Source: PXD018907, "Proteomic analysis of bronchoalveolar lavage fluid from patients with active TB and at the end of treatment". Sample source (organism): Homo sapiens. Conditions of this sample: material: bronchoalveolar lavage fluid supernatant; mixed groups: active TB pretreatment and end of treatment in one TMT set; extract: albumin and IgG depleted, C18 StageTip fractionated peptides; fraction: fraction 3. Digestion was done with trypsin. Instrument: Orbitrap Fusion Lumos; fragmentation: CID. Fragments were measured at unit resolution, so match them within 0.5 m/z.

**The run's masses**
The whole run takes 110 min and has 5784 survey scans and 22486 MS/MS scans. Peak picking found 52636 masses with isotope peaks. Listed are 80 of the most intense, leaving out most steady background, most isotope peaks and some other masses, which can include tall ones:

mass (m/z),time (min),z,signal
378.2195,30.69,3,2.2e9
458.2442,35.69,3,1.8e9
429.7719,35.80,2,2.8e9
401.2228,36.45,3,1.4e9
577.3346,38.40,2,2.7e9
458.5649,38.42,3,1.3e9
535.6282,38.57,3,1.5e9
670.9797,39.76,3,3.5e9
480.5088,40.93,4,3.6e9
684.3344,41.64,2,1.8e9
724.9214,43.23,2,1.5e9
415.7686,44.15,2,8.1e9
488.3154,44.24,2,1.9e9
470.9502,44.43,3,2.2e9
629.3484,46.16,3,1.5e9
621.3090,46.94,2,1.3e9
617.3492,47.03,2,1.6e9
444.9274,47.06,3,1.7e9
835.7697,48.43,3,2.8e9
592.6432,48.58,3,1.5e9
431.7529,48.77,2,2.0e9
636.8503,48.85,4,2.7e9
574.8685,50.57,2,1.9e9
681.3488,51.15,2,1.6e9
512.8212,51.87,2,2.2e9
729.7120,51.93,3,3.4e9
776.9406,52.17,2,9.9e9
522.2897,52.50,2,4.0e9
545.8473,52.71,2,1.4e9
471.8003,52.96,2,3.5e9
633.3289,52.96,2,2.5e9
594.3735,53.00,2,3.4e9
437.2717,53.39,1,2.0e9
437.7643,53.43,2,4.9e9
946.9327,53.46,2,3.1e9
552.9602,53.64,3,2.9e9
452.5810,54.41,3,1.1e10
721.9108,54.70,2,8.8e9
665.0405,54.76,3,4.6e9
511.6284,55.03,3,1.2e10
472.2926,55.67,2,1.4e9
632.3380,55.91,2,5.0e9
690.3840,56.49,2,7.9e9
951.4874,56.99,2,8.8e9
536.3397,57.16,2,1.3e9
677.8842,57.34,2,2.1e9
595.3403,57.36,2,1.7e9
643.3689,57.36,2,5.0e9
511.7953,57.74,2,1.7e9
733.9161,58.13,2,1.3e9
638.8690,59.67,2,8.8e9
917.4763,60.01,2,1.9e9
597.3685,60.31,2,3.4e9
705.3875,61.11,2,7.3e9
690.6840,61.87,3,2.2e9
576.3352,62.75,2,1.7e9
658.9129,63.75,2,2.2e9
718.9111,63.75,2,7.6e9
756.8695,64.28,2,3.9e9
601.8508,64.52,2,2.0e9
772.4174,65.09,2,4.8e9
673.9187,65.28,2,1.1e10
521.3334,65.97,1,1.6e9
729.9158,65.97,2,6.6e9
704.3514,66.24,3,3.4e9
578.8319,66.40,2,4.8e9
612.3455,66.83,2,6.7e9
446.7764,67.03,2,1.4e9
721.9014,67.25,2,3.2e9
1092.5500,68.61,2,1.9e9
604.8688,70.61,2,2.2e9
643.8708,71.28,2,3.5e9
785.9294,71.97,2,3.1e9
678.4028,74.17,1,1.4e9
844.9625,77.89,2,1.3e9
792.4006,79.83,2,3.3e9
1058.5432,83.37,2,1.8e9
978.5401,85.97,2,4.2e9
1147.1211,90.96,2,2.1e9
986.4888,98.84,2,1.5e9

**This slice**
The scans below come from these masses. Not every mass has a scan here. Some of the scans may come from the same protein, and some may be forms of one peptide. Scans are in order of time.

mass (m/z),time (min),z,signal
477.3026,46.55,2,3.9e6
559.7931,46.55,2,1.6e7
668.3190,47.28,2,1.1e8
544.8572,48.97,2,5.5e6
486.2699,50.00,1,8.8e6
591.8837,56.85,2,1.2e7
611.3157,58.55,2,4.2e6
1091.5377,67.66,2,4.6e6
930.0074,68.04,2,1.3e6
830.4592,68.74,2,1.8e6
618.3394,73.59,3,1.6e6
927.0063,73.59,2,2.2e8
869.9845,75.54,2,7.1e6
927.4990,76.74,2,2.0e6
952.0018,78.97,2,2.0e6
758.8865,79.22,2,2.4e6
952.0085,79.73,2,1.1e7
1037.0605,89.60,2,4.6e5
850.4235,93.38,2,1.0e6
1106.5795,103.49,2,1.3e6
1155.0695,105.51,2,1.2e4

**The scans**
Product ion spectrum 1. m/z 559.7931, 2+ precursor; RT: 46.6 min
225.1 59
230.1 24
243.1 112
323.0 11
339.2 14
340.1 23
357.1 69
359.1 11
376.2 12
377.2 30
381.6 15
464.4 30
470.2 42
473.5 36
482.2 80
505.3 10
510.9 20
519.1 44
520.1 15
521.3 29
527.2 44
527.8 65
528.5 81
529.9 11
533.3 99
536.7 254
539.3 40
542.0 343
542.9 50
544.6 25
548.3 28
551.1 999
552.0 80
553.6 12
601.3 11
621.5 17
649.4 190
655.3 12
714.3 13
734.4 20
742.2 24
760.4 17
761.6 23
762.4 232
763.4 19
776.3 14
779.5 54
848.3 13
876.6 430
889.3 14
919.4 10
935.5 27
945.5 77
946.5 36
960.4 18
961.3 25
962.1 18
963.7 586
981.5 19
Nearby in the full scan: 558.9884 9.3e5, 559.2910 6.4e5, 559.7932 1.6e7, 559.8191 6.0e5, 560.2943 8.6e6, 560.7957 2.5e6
Peak annotations: 243.1 (y2 +SH) | 357.1 (y3 +N) | 470.2 (y4 +L) | 742.2 (y7 +SGQ) | 377.2 (b1 +(+229.16)-F) | 464.4 (b2 +S) | 521.3 (b3 +G) | 649.4 (b4 +Q) | 762.4 (b5 +L) | 876.6 (b6 +N) | 963.7 (b7 +S) | 225.1 (y2-H2O) | 340.1 (y3-NH3) | 945.5 (b7-H2O) | 734.4 (a5) | 935.5 (a7) | 551.1 (p-H2O++) | 763.4 (b5 isotope)
Match: (+229.16)-FSGQLNSH [near certain, 99%]
From: Alpha-2-macroglobulin (A2M, P01023)

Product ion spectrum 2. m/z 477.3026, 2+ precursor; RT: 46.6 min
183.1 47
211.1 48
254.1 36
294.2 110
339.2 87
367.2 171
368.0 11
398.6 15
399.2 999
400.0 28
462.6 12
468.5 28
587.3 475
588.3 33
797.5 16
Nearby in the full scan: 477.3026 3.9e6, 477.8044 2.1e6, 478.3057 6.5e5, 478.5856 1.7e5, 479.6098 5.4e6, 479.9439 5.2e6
Peak annotations: 587.3 (y3 +PNK(+229.16)) | 797.5 (y5 +PI) | 399.2 (y5++) | 254.1 (b3 +GVP) | 367.2 (b4 +I) | 339.2 (a4) | 468.5 (p-H2O++) | 588.3 (y3 isotope)
Match: GVPIPNK(+229.16) [very likely, 95%]
From: Alpha-2-macroglobulin (A2M, P01023) (or a close relative)

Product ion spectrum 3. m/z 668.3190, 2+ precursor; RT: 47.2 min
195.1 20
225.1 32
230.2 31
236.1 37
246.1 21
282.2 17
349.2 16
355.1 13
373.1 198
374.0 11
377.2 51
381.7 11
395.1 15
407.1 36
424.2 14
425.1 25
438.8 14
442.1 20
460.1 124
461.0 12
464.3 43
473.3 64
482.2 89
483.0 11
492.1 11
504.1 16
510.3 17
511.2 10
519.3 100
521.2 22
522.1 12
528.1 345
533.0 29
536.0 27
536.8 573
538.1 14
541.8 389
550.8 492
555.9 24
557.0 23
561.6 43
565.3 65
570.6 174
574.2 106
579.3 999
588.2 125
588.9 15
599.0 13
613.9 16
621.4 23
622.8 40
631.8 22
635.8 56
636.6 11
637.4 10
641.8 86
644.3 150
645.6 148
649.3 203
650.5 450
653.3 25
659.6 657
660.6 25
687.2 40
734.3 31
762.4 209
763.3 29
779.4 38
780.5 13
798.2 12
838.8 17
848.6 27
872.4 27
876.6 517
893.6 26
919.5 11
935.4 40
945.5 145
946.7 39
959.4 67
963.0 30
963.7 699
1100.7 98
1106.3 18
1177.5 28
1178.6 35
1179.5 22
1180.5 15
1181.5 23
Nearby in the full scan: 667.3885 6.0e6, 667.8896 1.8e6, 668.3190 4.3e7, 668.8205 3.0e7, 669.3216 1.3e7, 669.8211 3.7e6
Relative to scan 1, this peptide measures about 217.05 Da heavier. The peaks in common include scan 1's b1, b2, b3, b4, b5, b6 and b7. Moved by the same mass: that scan's y2 to 460.1 (y4 here), y3 to 574.2 (y5 here), y4 to 687.2 (y6 here), y7 to 959.4 (y9 here).
Peak annotations: 236.1 (y2 +GC(+57.02)) | 373.1 (y3 +H) | 460.1 (y4 +S) | 574.2 (y5 +N) | 687.2 (y6 +L) | 872.4 (y8 +GQ) | 959.4 (y9 +S) | 377.2 (b1 +(+229.16)-F) | 464.3 (b2 +S) | 521.2 (b3 +G) | 649.3 (b4 +Q) | 762.4 (b5 +L) | 876.6 (b6 +N) | 963.7 (b7 +S) | 1100.7 (b8 +H) | 550.8 (b8++) | 579.3 (b9++ +G) | 442.1 (y4-H2O) | 945.5 (b7-H2O) | 621.4 (a4) | 659.6 (p-H2O++) | 374.0 (y3 isotope) | 461.0 (y4 isotope) | 763.3 (b5 isotope) | 946.7 (b7-H2O isotope)
Match: (+229.16)-FSGQLNSHGC(+57.02) [near certain, 99%]
From: Alpha-2-macroglobulin (A2M, P01023)

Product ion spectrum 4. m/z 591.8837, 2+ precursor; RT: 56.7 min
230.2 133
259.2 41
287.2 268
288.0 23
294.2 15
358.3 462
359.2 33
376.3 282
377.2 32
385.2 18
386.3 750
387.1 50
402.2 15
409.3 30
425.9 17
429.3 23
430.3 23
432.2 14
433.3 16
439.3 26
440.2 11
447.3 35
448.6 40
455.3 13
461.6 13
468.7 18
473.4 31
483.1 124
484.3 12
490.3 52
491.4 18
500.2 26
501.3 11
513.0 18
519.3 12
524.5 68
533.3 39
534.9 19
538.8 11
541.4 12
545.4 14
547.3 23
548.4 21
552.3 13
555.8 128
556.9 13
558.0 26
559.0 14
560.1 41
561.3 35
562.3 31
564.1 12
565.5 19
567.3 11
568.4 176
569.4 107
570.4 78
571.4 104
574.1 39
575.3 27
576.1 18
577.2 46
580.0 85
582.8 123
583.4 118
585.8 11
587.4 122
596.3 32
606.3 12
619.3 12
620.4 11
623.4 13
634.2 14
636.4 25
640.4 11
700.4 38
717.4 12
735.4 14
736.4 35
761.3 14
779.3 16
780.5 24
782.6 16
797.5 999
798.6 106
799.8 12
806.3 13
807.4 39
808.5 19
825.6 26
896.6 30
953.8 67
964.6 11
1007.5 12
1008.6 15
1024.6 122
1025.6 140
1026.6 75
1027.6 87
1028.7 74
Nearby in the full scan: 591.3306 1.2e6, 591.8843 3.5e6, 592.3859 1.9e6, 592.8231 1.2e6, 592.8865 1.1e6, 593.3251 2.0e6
Against scan 2, this peptide measures about 229.16 Da heavier. Shared peaks include that scan's y3 and y5. Shifted by that mass: that scan's b3 to 483.1, b4 to 596.3.
Peak annotations: 376.3 (y1 +K(+229.16)) | 490.3 (y2 +N) | 587.4 (y3 +P) | 700.4 (y4 +I) | 797.5 (y5 +P) | 896.6 (y6 +V) | 287.2 (b1 +(+229.16)-G) | 386.3 (b2 +V) | 483.1 (b3 +P) | 596.3 (b4 +I) | 807.4 (b6 +PN) | 473.4 (y2-NH3) | 780.5 (y5-NH3) | 259.2 (a1) | 358.3 (a2) | 568.4 (a4) | 582.8 (p-H2O++) | 377.2 (y1 isotope) | 387.1 (b2 isotope) | 491.4 (y2 isotope) | 798.6 (y5 isotope) | 808.5 (b6 isotope)
Match: (+229.16)-GVPIPNK(+229.16) [near certain, 98%]
From: Alpha-2-macroglobulin (A2M, P01023) (or a close relative)

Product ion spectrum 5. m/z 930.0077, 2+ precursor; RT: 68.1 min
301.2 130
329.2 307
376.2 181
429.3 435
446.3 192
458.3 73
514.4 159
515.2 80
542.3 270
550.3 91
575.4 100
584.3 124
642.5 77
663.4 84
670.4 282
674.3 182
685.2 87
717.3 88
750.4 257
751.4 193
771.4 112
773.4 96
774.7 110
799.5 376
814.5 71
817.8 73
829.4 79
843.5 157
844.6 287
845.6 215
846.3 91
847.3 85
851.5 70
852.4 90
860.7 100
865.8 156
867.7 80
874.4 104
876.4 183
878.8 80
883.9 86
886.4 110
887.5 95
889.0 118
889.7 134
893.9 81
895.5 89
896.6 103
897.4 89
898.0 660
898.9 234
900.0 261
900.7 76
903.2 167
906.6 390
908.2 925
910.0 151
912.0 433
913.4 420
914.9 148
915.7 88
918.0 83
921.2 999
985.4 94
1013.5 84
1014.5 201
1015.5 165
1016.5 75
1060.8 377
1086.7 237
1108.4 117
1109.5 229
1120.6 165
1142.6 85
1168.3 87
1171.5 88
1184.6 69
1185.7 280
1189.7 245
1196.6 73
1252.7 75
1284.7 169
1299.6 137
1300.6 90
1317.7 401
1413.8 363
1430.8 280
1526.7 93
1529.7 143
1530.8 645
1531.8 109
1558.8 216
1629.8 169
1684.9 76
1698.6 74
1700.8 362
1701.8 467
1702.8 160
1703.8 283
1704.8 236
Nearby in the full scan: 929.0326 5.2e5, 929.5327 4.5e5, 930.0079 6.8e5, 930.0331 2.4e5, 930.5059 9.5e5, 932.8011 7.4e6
Peak annotations: 446.3 (y4) | 575.4 (y5 +E) | 674.3 (y6 +V) | 773.4 (y7 +V) | 874.4 (y8 +T) | 1060.8 (y10 +EG) | 1189.7 (y11 +E) | 1317.7 (y12 +Q) | 1430.8 (y13 +I) | 1558.8 (y14 +Q) | 301.2 (b1 +(+229.16)-A) | 429.3 (b2 +Q) | 542.3 (b3 +I) | 670.4 (b4 +Q) | 799.5 (b5 +E) | 985.4 (b7 +EG) | 1086.7 (b8 +T) | 1185.7 (b9 +V) | 1284.7 (b10 +V) | 1413.8 (b11 +E) | 1526.7 (b12 +L) | 1684.9 (b14 +TG) | 514.4 (a3) | 642.5 (a4) | 900.7 (a6) | 921.2 (p-H2O++)
Match: (+229.16)-AQIQEEGTVVELTGR [near certain, 99%]
From: Alpha-2-macroglobulin (A2M, P01023)

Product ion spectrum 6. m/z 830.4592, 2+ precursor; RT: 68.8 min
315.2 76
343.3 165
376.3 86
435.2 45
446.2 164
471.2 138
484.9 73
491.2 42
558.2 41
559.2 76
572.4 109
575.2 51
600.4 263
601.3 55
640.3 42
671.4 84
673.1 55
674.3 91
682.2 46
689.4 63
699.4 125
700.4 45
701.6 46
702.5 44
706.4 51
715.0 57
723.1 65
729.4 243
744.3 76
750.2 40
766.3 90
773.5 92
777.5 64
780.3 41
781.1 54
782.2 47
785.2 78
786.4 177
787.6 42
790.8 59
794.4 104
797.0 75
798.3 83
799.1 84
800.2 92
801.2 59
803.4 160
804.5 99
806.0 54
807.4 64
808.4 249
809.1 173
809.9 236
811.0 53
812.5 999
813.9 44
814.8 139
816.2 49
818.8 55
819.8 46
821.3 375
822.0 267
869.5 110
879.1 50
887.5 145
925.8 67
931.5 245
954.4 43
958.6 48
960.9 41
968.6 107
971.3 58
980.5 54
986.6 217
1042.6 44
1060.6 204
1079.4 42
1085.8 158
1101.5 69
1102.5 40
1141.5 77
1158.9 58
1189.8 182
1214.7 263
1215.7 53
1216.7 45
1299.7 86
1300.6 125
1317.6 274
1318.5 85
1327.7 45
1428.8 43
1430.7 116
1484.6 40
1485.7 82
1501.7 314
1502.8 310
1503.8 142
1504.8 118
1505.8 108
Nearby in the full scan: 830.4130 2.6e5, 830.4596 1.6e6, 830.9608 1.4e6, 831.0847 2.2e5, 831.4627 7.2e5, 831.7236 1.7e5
Relative to scan 5, this peptide measures about 199.10 Da lighter. Shared peaks include scan 5's y4, y5, y6, y7, y10 and y12. Shifted by that mass: scan 5's b3 to 343.3 (b1 here), b4 to 471.2 (b2 here), b5 to 600.4 (b3 here), b7 to 786.4 (b5 here), b8 to 887.5 (b6 here).
Peak annotations: 446.2 (y4) | 575.2 (y5 +E) | 674.3 (y6 +V) | 773.5 (y7 +V) | 931.5 (y9 +GT) | 1060.6 (y10 +E) | 1317.6 (y12 +QE) | 343.3 (b1 +(+229.16)-I) | 471.2 (b2 +Q) | 600.4 (b3 +E) | 729.4 (b4 +E) | 786.4 (b5 +G) | 887.5 (b6 +T) | 986.6 (b7 +V) | 1214.7 (b9 +VE) | 1327.7 (b10 +L) | 1428.8 (b11 +T) | 1485.7 (b12 +G) | 1042.6 (y10-H2O) | 1299.7 (y12-H2O) | 1300.6 (y12-NH3) | 869.5 (b6-H2O) | 968.6 (b7-H2O) | 572.4 (a3) | 958.6 (a7) | 821.3 (p-H2O++) | 601.3 (b3 isotope) | 787.6 (b5 isotope) | 1215.7 (b9 isotope) | 1318.5 (y12 isotope)
Match: (+229.16)-IQEEGTVVELTGR [near certain, 99%]
From: Alpha-2-macroglobulin (A2M, P01023)

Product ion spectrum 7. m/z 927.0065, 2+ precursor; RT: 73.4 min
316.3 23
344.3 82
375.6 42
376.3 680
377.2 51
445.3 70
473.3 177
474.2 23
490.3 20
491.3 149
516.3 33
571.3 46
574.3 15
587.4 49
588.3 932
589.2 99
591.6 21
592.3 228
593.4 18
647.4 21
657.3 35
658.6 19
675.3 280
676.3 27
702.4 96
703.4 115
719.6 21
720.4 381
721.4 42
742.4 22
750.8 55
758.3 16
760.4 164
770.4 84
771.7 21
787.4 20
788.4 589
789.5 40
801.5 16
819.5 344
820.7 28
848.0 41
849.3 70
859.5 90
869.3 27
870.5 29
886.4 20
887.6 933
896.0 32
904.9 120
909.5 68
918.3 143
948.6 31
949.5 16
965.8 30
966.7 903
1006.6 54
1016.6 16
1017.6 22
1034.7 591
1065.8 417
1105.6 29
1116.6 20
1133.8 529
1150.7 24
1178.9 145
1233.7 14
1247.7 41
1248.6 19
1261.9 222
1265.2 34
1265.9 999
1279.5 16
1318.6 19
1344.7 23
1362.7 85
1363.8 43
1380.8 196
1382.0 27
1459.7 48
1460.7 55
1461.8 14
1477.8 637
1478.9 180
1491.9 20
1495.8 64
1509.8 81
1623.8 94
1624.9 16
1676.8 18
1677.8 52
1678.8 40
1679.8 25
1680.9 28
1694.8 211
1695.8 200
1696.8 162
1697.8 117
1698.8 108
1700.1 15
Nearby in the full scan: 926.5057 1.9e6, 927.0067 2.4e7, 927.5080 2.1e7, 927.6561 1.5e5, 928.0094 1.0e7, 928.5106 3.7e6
Peak annotations: 376.3 (y1 +K(+229.16)) | 491.3 (y2 +D) | 592.3 (y3 +T) | 720.4 (y4 +Q) | 819.5 (y5 +V) | 966.7 (y6 +F) | 1065.8 (y7 +V) | 1178.9 (y8 +L) | 1265.9 (y9 +S) | 1380.8 (y10 +D) | 1509.8 (y11 +E) | 344.3 (b1 +(+229.16)-N) | 473.3 (b2 +E) | 588.3 (b3 +D) | 675.3 (b4 +S) | 788.4 (b5 +L) | 887.6 (b6 +V) | 1034.7 (b7 +F) | 1133.8 (b8 +V) | 1362.7 (b10 +QT) | 1477.8 (b11 +D) | 574.3 (y3-H2O) | 702.4 (y4-H2O) | 703.4 (y4-NH3) | 801.5 (y5-H2O) | 948.6 (y6-H2O) | 1247.7 (y9-H2O) | 1491.9 (y11-H2O) | 571.3 (b3-NH3) | 657.3 (b4-H2O) | 770.4 (b5-H2O) | 870.5 (b6-NH3) | 1016.6 (b7-H2O) | 1017.6 (b7-NH3) | 1116.6 (b8-NH3) | 1344.7 (b10-H2O) | 1459.7 (b11-H2O) | 1460.7 (b11-NH3) | 316.3 (a1) | 445.3 (a2) | 647.4 (a4) | 760.4 (a5) | 859.5 (a6) | 1006.6 (a7) | 1105.6 (a8) | 918.3 (p-H2O++) | 377.2 (y1 isotope) | 474.2 (b2 isotope) | 589.2 (b3 isotope) | 593.4 (y3 isotope) | 676.3 (b4 isotope) | 721.4 (y4 isotope) | 789.5 (b5 isotope) | 820.7 (y5 isotope) | 1248.6 (y9-H2O isotope) | 1382.0 (y10 isotope) | 1461.8 (b11-NH3 isotope) | 1478.9 (b11 isotope)
Match: (+229.16)-NEDSLVFVQTDK(+229.16) [near certain, 99%]
From: Alpha-2-macroglobulin (A2M, P01023)

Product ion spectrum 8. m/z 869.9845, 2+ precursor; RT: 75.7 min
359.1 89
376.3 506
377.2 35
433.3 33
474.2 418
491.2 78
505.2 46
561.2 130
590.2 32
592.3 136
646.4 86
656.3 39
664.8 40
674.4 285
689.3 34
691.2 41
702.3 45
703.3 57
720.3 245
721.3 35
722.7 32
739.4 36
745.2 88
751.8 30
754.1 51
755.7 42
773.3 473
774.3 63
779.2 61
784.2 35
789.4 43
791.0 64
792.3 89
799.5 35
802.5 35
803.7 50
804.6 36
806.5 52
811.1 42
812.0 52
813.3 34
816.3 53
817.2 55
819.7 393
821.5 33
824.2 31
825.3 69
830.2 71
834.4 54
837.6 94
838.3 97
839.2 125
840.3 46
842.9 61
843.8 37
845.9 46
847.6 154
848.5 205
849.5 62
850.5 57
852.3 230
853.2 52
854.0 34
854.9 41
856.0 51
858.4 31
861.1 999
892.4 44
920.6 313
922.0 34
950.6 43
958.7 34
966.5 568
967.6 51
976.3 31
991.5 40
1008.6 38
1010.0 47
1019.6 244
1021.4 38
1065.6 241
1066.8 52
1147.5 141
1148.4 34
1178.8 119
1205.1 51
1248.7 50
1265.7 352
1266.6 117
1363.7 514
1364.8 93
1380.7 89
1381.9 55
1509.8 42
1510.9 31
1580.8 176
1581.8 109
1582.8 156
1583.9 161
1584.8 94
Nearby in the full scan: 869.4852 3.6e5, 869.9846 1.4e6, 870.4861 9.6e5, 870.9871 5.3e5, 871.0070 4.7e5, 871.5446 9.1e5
Against scan 7, the neutral mass is about 114.04 Da lighter. Shared peaks include scan 7's y3, y4, y5, y6, y7, y8, y9 and y10. Shifted by that mass: scan 7's b2 to 359.1 (b1 here), b3 to 474.2 (b2 here), b4 to 561.2 (b3 here), b5 to 674.4 (b4 here), b6 to 773.3 (b5 here).
Peak annotations: 376.3 (y1 +K(+229.16)) | 491.2 (y2 +D) | 592.3 (y3 +T) | 720.3 (y4 +Q) | 819.7 (y5 +V) | 966.5 (y6 +F) | 1065.6 (y7 +V) | 1178.8 (y8 +L) | 1265.7 (y9 +S) | 1380.7 (y10 +D) | 359.1 (b1 +(+229.16)-E) | 474.2 (b2 +D) | 561.2 (b3 +S) | 674.4 (b4 +L) | 773.3 (b5 +V) | 920.6 (b6 +F) | 1019.6 (b7 +V) | 1147.5 (b8 +Q) | 1363.7 (b10 +TD) | 703.3 (y4-NH3) | 802.5 (y5-NH3) | 656.3 (b4-H2O) | 646.4 (a4) | 861.1 (p-H2O++) | 377.2 (y1 isotope) | 721.3 (y4 isotope) | 774.3 (b5 isotope) | 967.6 (y6 isotope) | 1148.4 (b8 isotope) | 1266.6 (y9 isotope) | 1364.8 (b10 isotope) | 1381.9 (y10 isotope)
Match: (+229.16)-EDSLVFVQTDK(+229.16) [near certain, 99%]
From: Alpha-2-macroglobulin (A2M, P01023)

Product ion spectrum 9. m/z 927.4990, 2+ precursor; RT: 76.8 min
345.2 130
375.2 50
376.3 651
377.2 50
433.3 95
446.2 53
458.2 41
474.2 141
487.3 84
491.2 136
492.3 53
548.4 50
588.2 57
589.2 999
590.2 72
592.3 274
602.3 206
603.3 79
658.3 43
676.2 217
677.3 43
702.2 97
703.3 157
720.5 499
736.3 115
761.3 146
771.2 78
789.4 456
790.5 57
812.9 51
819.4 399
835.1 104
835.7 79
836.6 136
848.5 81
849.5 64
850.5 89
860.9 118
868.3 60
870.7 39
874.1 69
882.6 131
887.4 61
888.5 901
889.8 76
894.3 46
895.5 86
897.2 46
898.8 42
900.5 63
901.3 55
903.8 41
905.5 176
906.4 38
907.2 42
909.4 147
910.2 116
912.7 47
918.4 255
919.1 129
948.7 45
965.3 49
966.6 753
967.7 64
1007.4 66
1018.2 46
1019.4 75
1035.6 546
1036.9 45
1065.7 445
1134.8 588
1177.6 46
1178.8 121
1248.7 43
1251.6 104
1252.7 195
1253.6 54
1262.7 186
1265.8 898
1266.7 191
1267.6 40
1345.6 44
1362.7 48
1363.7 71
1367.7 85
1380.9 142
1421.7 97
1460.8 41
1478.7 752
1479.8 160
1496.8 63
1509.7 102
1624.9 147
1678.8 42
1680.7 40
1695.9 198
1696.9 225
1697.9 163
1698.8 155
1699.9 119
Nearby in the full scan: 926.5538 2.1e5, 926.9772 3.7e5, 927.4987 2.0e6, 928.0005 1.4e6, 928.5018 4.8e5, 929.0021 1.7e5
Against scan 7, the neutral mass is about 0.99 Da heavier. The peaks in common include that scan's y4, y5, y6, y7, y8, y9, y10 and y11.
Peak annotations: 376.3 (y1 +K(+229.16)) | 491.2 (y2 +D) | 592.3 (y3 +T) | 720.5 (y4 +Q) | 819.4 (y5 +V) | 966.6 (y6 +F) | 1065.7 (y7 +V) | 1178.8 (y8 +L) | 1265.8 (y9 +S) | 1380.9 (y10 +D) | 1509.7 (y11 +E) | 345.2 (b1 +(+229.16)-N(+0.98)) | 474.2 (b2 +E) | 589.2 (b3 +D) | 676.2 (b4 +S) | 789.4 (b5 +L) | 888.5 (b6 +V) | 1035.6 (b7 +F) | 1134.8 (b8 +V) | 1262.7 (b9 +Q) | 1363.7 (b10 +T) | 1478.7 (b11 +D) | 703.3 (y4-NH3) | 1248.7 (y9-NH3) | 1362.7 (y10-H2O) | 658.3 (b4-H2O) | 1460.8 (b11-H2O) | 446.2 (a2) | 761.3 (a5) | 918.4 (p-H2O++) | 377.2 (y1 isotope) | 492.3 (y2 isotope) | 590.2 (b3 isotope) | 677.3 (b4 isotope) | 790.5 (b5 isotope) | 967.7 (y6 isotope) | 1266.7 (y9 isotope) | 1479.8 (b11 isotope)
Match: (+229.16)-N(+0.98)EDSLVFVQTDK(+229.16) [near certain, 99%]
From: Alpha-2-macroglobulin (A2M, P01023)

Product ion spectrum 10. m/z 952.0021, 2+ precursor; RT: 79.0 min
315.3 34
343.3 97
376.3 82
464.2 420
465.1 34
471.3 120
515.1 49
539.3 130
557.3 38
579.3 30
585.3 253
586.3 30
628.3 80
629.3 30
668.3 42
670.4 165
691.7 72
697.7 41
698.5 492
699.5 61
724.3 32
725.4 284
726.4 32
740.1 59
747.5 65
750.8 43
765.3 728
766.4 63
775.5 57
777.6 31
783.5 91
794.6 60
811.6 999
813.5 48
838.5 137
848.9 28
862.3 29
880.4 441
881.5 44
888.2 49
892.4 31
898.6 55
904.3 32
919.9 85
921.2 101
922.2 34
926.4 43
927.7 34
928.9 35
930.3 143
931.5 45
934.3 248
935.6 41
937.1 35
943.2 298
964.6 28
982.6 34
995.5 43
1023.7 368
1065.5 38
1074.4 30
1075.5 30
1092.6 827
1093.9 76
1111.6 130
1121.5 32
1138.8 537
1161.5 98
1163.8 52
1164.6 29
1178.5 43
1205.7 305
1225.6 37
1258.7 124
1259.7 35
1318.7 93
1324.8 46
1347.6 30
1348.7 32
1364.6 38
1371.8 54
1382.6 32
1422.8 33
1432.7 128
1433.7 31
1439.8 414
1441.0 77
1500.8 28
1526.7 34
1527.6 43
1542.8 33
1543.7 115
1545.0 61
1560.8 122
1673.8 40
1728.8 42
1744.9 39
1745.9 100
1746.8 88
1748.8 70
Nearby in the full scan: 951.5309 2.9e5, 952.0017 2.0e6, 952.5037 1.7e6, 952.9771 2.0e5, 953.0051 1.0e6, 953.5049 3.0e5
Peak annotations: 464.2 (y4) | 579.3 (y5 +D) | 765.3 (y7 +SV) | 880.4 (y8 +D) | 995.5 (y9 +D) | 1092.6 (y10 +P) | 1205.7 (y11 +L) | 1318.7 (y12 +L) | 1432.7 (y13 +N) | 1560.8 (y14 +Q) | 343.3 (b1 +(+229.16)-I) | 471.3 (b2 +Q) | 585.3 (b3 +N) | 698.5 (b4 +L) | 811.6 (b5 +L) | 1023.7 (b7 +PD) | 1138.8 (b8 +D) | 1225.6 (b9 +S) | 1324.8 (b10 +V) | 1439.8 (b11 +D) | 1526.7 (b12 +S) | 1728.8 (b14 +TT) | 747.5 (y7-H2O) | 1074.4 (y10-H2O) | 1542.8 (y14-H2O) | 1543.7 (y14-NH3) | 794.6 (b5-NH3) | 1422.8 (b11-NH3) | 315.3 (a1) | 557.3 (a3) | 670.4 (a4) | 783.5 (a5) | 943.2 (p-H2O++) | 465.1 (y4 isotope) | 586.3 (b3 isotope) | 699.5 (b4 isotope) | 766.4 (y7 isotope) | 881.5 (y8 isotope) | 1433.7 (y13 isotope) | 1441.0 (b11 isotope)
Match: (+229.16)-IQNLLPDDSVDSTTR [near certain, 99%]
From: Serpin B10 (SERPINB10, P48595)

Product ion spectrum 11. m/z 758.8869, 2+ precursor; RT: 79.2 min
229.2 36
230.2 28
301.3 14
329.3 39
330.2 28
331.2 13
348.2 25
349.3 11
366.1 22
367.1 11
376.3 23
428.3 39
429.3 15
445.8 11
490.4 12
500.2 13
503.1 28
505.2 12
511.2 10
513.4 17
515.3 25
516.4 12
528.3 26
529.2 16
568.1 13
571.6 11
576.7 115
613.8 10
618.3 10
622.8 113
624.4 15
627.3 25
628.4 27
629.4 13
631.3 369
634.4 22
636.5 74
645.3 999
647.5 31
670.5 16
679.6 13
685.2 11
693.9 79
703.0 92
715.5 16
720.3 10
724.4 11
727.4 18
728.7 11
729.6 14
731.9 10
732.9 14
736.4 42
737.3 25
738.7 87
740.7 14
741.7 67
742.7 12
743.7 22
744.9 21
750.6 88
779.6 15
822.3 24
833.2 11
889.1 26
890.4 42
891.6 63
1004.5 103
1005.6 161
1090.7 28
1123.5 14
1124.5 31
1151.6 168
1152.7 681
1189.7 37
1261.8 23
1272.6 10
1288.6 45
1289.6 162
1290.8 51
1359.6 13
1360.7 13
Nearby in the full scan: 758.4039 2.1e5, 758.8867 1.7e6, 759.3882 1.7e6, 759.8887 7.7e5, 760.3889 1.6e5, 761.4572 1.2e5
Peak annotations: 229.2 (y2 +PL) | 366.1 (y3 +H) | 627.3 (y5 +NF) | 329.3 (b1 +(+229.16)-V) | 428.3 (b2 +V) | 515.3 (b3 +S) | 890.4 (b6 +MDE) | 1004.5 (b7 +N) | 1151.6 (b8 +F) | 1288.6 (b9 +H) | 645.3 (b9++) | 348.2 (y3-H2O) | 628.4 (b4-H2O) | 750.6 (p-NH3++) | 429.3 (b2 isotope) | 516.4 (b3 isotope) | 629.4 (b4-H2O isotope)
Match: (+229.16)-VVSMDENFHPL [near certain, 99%]
From: Alpha-2-macroglobulin (A2M, P01023)

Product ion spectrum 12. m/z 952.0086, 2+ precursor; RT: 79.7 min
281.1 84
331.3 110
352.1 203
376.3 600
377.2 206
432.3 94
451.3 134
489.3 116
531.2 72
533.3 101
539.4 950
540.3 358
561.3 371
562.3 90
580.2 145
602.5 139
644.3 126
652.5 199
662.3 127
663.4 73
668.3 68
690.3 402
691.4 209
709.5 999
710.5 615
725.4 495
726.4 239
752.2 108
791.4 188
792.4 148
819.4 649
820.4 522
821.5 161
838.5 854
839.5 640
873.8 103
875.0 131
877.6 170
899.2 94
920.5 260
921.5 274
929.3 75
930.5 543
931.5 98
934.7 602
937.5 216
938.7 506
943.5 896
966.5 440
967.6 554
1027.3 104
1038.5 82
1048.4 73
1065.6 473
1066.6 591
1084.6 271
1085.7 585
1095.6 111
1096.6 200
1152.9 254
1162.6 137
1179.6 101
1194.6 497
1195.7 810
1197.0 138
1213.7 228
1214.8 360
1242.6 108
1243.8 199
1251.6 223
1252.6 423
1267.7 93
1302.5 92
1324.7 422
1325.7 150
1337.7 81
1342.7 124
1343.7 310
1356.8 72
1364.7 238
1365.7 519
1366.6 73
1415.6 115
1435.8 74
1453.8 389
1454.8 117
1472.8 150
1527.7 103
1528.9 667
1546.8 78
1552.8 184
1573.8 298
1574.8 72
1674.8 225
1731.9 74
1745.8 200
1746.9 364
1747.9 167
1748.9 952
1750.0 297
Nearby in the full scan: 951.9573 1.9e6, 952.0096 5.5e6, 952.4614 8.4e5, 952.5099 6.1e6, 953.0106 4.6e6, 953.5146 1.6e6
Peak annotations: 376.3 (y1 +K(+229.16)) | 539.4 (y2 +Y) | 652.5 (y3 +I) | 709.5 (y4 +G) | 838.5 (y5 +E) | 937.5 (y6 +V) | 1084.6 (y7 +F) | 1213.7 (y8 +E) | 1342.7 (y9 +E) | 331.3 (b1 +(+229.16)-T) | 432.3 (b2 +T) | 561.3 (b3 +E) | 690.3 (b4 +E) | 819.4 (b5 +E) | 966.5 (b6 +F) | 1065.6 (b7 +V) | 1194.6 (b8 +E) | 1251.6 (b9 +G) | 1364.7 (b10 +I) | 1527.7 (b11 +Y) | 920.5 (y6-NH3) | 1048.4 (b7-NH3) | 533.3 (a3) | 662.3 (a4) | 791.4 (a5) | 377.2 (y1 isotope) | 540.3 (y2 isotope) | 562.3 (b3 isotope)
Match: (+229.16)-TTEEEFVEGIYK(+229.16) [near certain, 99%]
From: Transthyretin (TTR, P02766)

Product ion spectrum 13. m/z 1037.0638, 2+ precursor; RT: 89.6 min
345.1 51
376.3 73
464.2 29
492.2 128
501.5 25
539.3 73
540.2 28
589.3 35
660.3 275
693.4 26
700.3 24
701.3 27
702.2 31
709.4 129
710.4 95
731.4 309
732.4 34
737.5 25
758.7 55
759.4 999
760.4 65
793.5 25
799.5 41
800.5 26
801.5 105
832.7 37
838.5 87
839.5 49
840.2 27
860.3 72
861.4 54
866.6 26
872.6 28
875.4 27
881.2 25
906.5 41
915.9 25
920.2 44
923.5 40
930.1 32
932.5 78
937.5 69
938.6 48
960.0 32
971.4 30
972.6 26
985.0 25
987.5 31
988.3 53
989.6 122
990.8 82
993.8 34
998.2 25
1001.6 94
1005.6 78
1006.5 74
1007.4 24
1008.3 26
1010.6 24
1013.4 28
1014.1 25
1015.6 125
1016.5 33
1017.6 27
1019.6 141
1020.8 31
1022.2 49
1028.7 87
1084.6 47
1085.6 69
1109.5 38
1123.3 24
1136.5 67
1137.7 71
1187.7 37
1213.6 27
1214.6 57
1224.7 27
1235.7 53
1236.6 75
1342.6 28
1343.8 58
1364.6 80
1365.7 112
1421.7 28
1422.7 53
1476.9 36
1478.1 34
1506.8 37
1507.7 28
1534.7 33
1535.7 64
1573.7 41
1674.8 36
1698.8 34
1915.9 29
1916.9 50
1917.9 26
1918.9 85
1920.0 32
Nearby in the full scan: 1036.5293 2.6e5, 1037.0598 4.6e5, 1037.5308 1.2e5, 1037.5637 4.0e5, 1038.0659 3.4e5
Against scan 12, the neutral mass is about 170.11 Da heavier. The peaks in common include scan 12's y1, y2, y4, y5, y6, y7, y8 and y9. Moved by the same mass: that scan's b3 to 731.4 (b5 here), b5 to 989.6 (b7 here), b6 to 1136.5 (b8 here), b7 to 1235.7 (b9 here), b8 to 1364.6 (b10 here).
Peak annotations: 376.3 (y1 +K(+229.16)) | 539.3 (y2 +Y) | 709.4 (y4 +GI) | 838.5 (y5 +E) | 937.5 (y6 +V) | 1084.6 (y7 +F) | 1213.6 (y8 +E) | 1342.6 (y9 +E) | 731.4 (b5) | 989.6 (b7 +EE) | 1136.5 (b8 +F) | 1235.7 (b9 +V) | 1364.6 (b10 +E) | 1421.7 (b11 +G) | 1534.7 (b12 +I) | 971.4 (b7-H2O) | 1506.8 (a12) | 540.2 (y2 isotope) | 732.4 (b5 isotope) | 839.5 (y5 isotope) | 938.6 (y6 isotope)
Match: (+229.16)-GLTTEEEFVEGIYK(+229.16) [near certain, 99%]
From: Transthyretin (TTR, P02766)

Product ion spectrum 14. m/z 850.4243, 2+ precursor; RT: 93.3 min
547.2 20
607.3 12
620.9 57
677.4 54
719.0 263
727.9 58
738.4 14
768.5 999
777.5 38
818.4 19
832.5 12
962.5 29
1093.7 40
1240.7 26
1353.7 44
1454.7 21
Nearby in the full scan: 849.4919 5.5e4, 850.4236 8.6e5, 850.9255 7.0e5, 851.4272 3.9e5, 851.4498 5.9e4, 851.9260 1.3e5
Peak annotations: 607.3 (y5) | 738.4 (y6 +M) | 962.5 (b7) | 1093.7 (b8 +M) | 1240.7 (b9 +F) | 1353.7 (b10 +L) | 1454.7 (b11 +T)
Match: (+229.16)-SSSNEEVMFLTVQ [very likely, 90%]
From: Alpha-2-macroglobulin (A2M, P01023)

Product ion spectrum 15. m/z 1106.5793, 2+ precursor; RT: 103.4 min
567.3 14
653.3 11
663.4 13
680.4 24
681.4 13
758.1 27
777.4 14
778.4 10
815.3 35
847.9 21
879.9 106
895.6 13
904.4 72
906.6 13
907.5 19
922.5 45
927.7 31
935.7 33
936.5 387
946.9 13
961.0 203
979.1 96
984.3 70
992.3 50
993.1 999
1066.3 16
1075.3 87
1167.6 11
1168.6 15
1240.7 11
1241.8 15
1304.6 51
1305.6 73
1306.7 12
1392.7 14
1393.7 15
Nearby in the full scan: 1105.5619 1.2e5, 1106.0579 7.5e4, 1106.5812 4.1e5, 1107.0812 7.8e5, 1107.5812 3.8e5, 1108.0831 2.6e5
Peak annotations: 1167.6 (b8) | 1304.6 (b9 +H) | 758.1 (b11++ +PL) | 879.9 (b13++ +NE) | 680.4 (y6-H2O)
Match: (+229.16)-VVSM(+15.99)DENFHPLNELIPL [very likely, 90%]
From: Alpha-2-macroglobulin (A2M, P01023)

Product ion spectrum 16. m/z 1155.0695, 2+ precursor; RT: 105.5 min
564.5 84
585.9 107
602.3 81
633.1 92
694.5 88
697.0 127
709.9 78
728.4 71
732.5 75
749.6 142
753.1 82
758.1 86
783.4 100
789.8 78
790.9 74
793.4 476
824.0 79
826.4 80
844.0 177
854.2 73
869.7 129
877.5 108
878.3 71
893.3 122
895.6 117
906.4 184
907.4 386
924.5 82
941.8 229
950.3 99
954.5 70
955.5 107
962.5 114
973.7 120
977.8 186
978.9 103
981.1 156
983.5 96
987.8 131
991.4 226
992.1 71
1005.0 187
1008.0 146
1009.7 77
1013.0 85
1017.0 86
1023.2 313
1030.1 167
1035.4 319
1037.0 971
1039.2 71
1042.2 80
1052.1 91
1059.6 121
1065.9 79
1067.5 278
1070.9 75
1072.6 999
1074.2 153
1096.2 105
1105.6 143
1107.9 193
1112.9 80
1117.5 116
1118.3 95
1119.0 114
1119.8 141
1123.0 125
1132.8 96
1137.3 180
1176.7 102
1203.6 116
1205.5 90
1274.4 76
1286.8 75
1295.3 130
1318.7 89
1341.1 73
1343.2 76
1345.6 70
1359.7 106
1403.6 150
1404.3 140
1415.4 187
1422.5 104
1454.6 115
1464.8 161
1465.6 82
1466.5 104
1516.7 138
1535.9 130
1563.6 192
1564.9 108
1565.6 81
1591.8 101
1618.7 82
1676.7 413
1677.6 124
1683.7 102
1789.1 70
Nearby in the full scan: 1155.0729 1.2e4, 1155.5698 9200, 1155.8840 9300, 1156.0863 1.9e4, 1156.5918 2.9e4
Peak annotations: 633.1 (y5) | 1074.2 (y9) | 1203.6 (y10 +E) | 602.3 (y10++) | 1274.4 (y11 +A) | 1403.6 (y12 +E) | 1516.7 (y13 +L) | 793.4 (b5) | 906.4 (b6 +L) | 1035.4 (b7 +E) | 1563.6 (b12) | 1676.7 (b13 +L) | 907.4 (b14++ +H) | 1037.0 (b16++ +C(+57.02)V) | 1072.6 (b17++ +A) | 728.4 (y6-H2O) | 1677.6 (b13 isotope)
Match: (+229.16)-SLFTDLEAENDVLHC(+57.02)VAF [near certain, 99%]
From: Alpha-2-macroglobulin (A2M, P01023)

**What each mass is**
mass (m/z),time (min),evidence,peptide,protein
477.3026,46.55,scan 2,GVPIPNK(+229.16),A2M (or a close relative)
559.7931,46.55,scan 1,(+229.16)-FSGQLNSH,A2M
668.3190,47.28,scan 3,(+229.16)-FSGQLNSHGC(+57.02),A2M
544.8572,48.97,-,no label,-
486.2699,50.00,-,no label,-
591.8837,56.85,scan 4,(+229.16)-GVPIPNK(+229.16),A2M (or a close relative)
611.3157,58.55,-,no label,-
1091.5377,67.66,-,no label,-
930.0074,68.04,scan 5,(+229.16)-AQIQEEGTVVELTGR,A2M
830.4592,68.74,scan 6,(+229.16)-IQEEGTVVELTGR,A2M
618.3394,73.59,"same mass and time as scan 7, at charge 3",(+229.16)-NEDSLVFVQTDK(+229.16),A2M
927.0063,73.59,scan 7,(+229.16)-NEDSLVFVQTDK(+229.16),A2M
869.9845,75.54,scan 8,(+229.16)-EDSLVFVQTDK(+229.16),A2M
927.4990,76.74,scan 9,(+229.16)-N(+0.98)EDSLVFVQTDK(+229.16),A2M
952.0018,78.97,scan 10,(+229.16)-IQNLLPDDSVDSTTR,SERPINB10
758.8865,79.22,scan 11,(+229.16)-VVSMDENFHPL,A2M
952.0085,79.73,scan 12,(+229.16)-TTEEEFVEGIYK(+229.16),TTR
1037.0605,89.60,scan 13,(+229.16)-GLTTEEEFVEGIYK(+229.16),TTR
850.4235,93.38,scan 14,(+229.16)-SSSNEEVMFLTVQ,A2M
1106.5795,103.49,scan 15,(+229.16)-VVSM(+15.99)DENFHPLNELIPL,A2M
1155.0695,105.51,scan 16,(+229.16)-SLFTDLEAENDVLHC(+57.02)VAF,A2M

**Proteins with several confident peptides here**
- Scans 1, 2, 3, 4, 5, 6, 7, 8, 9, 11, 14, 15 and 16: 11 peptides of Alpha-2-macroglobulin (A2M, P01023). These scans cover residues 72-89, 94-106, 124-135, 148-164, 290-299, 324-338 and 376-382 of its 1474 residues. 1 of the peptides could also come from a close relative.
- Scans 12 and 13: 2 peptides of Transthyretin (TTR, P02766). These scans cover residues 77-90 of its 147 residues.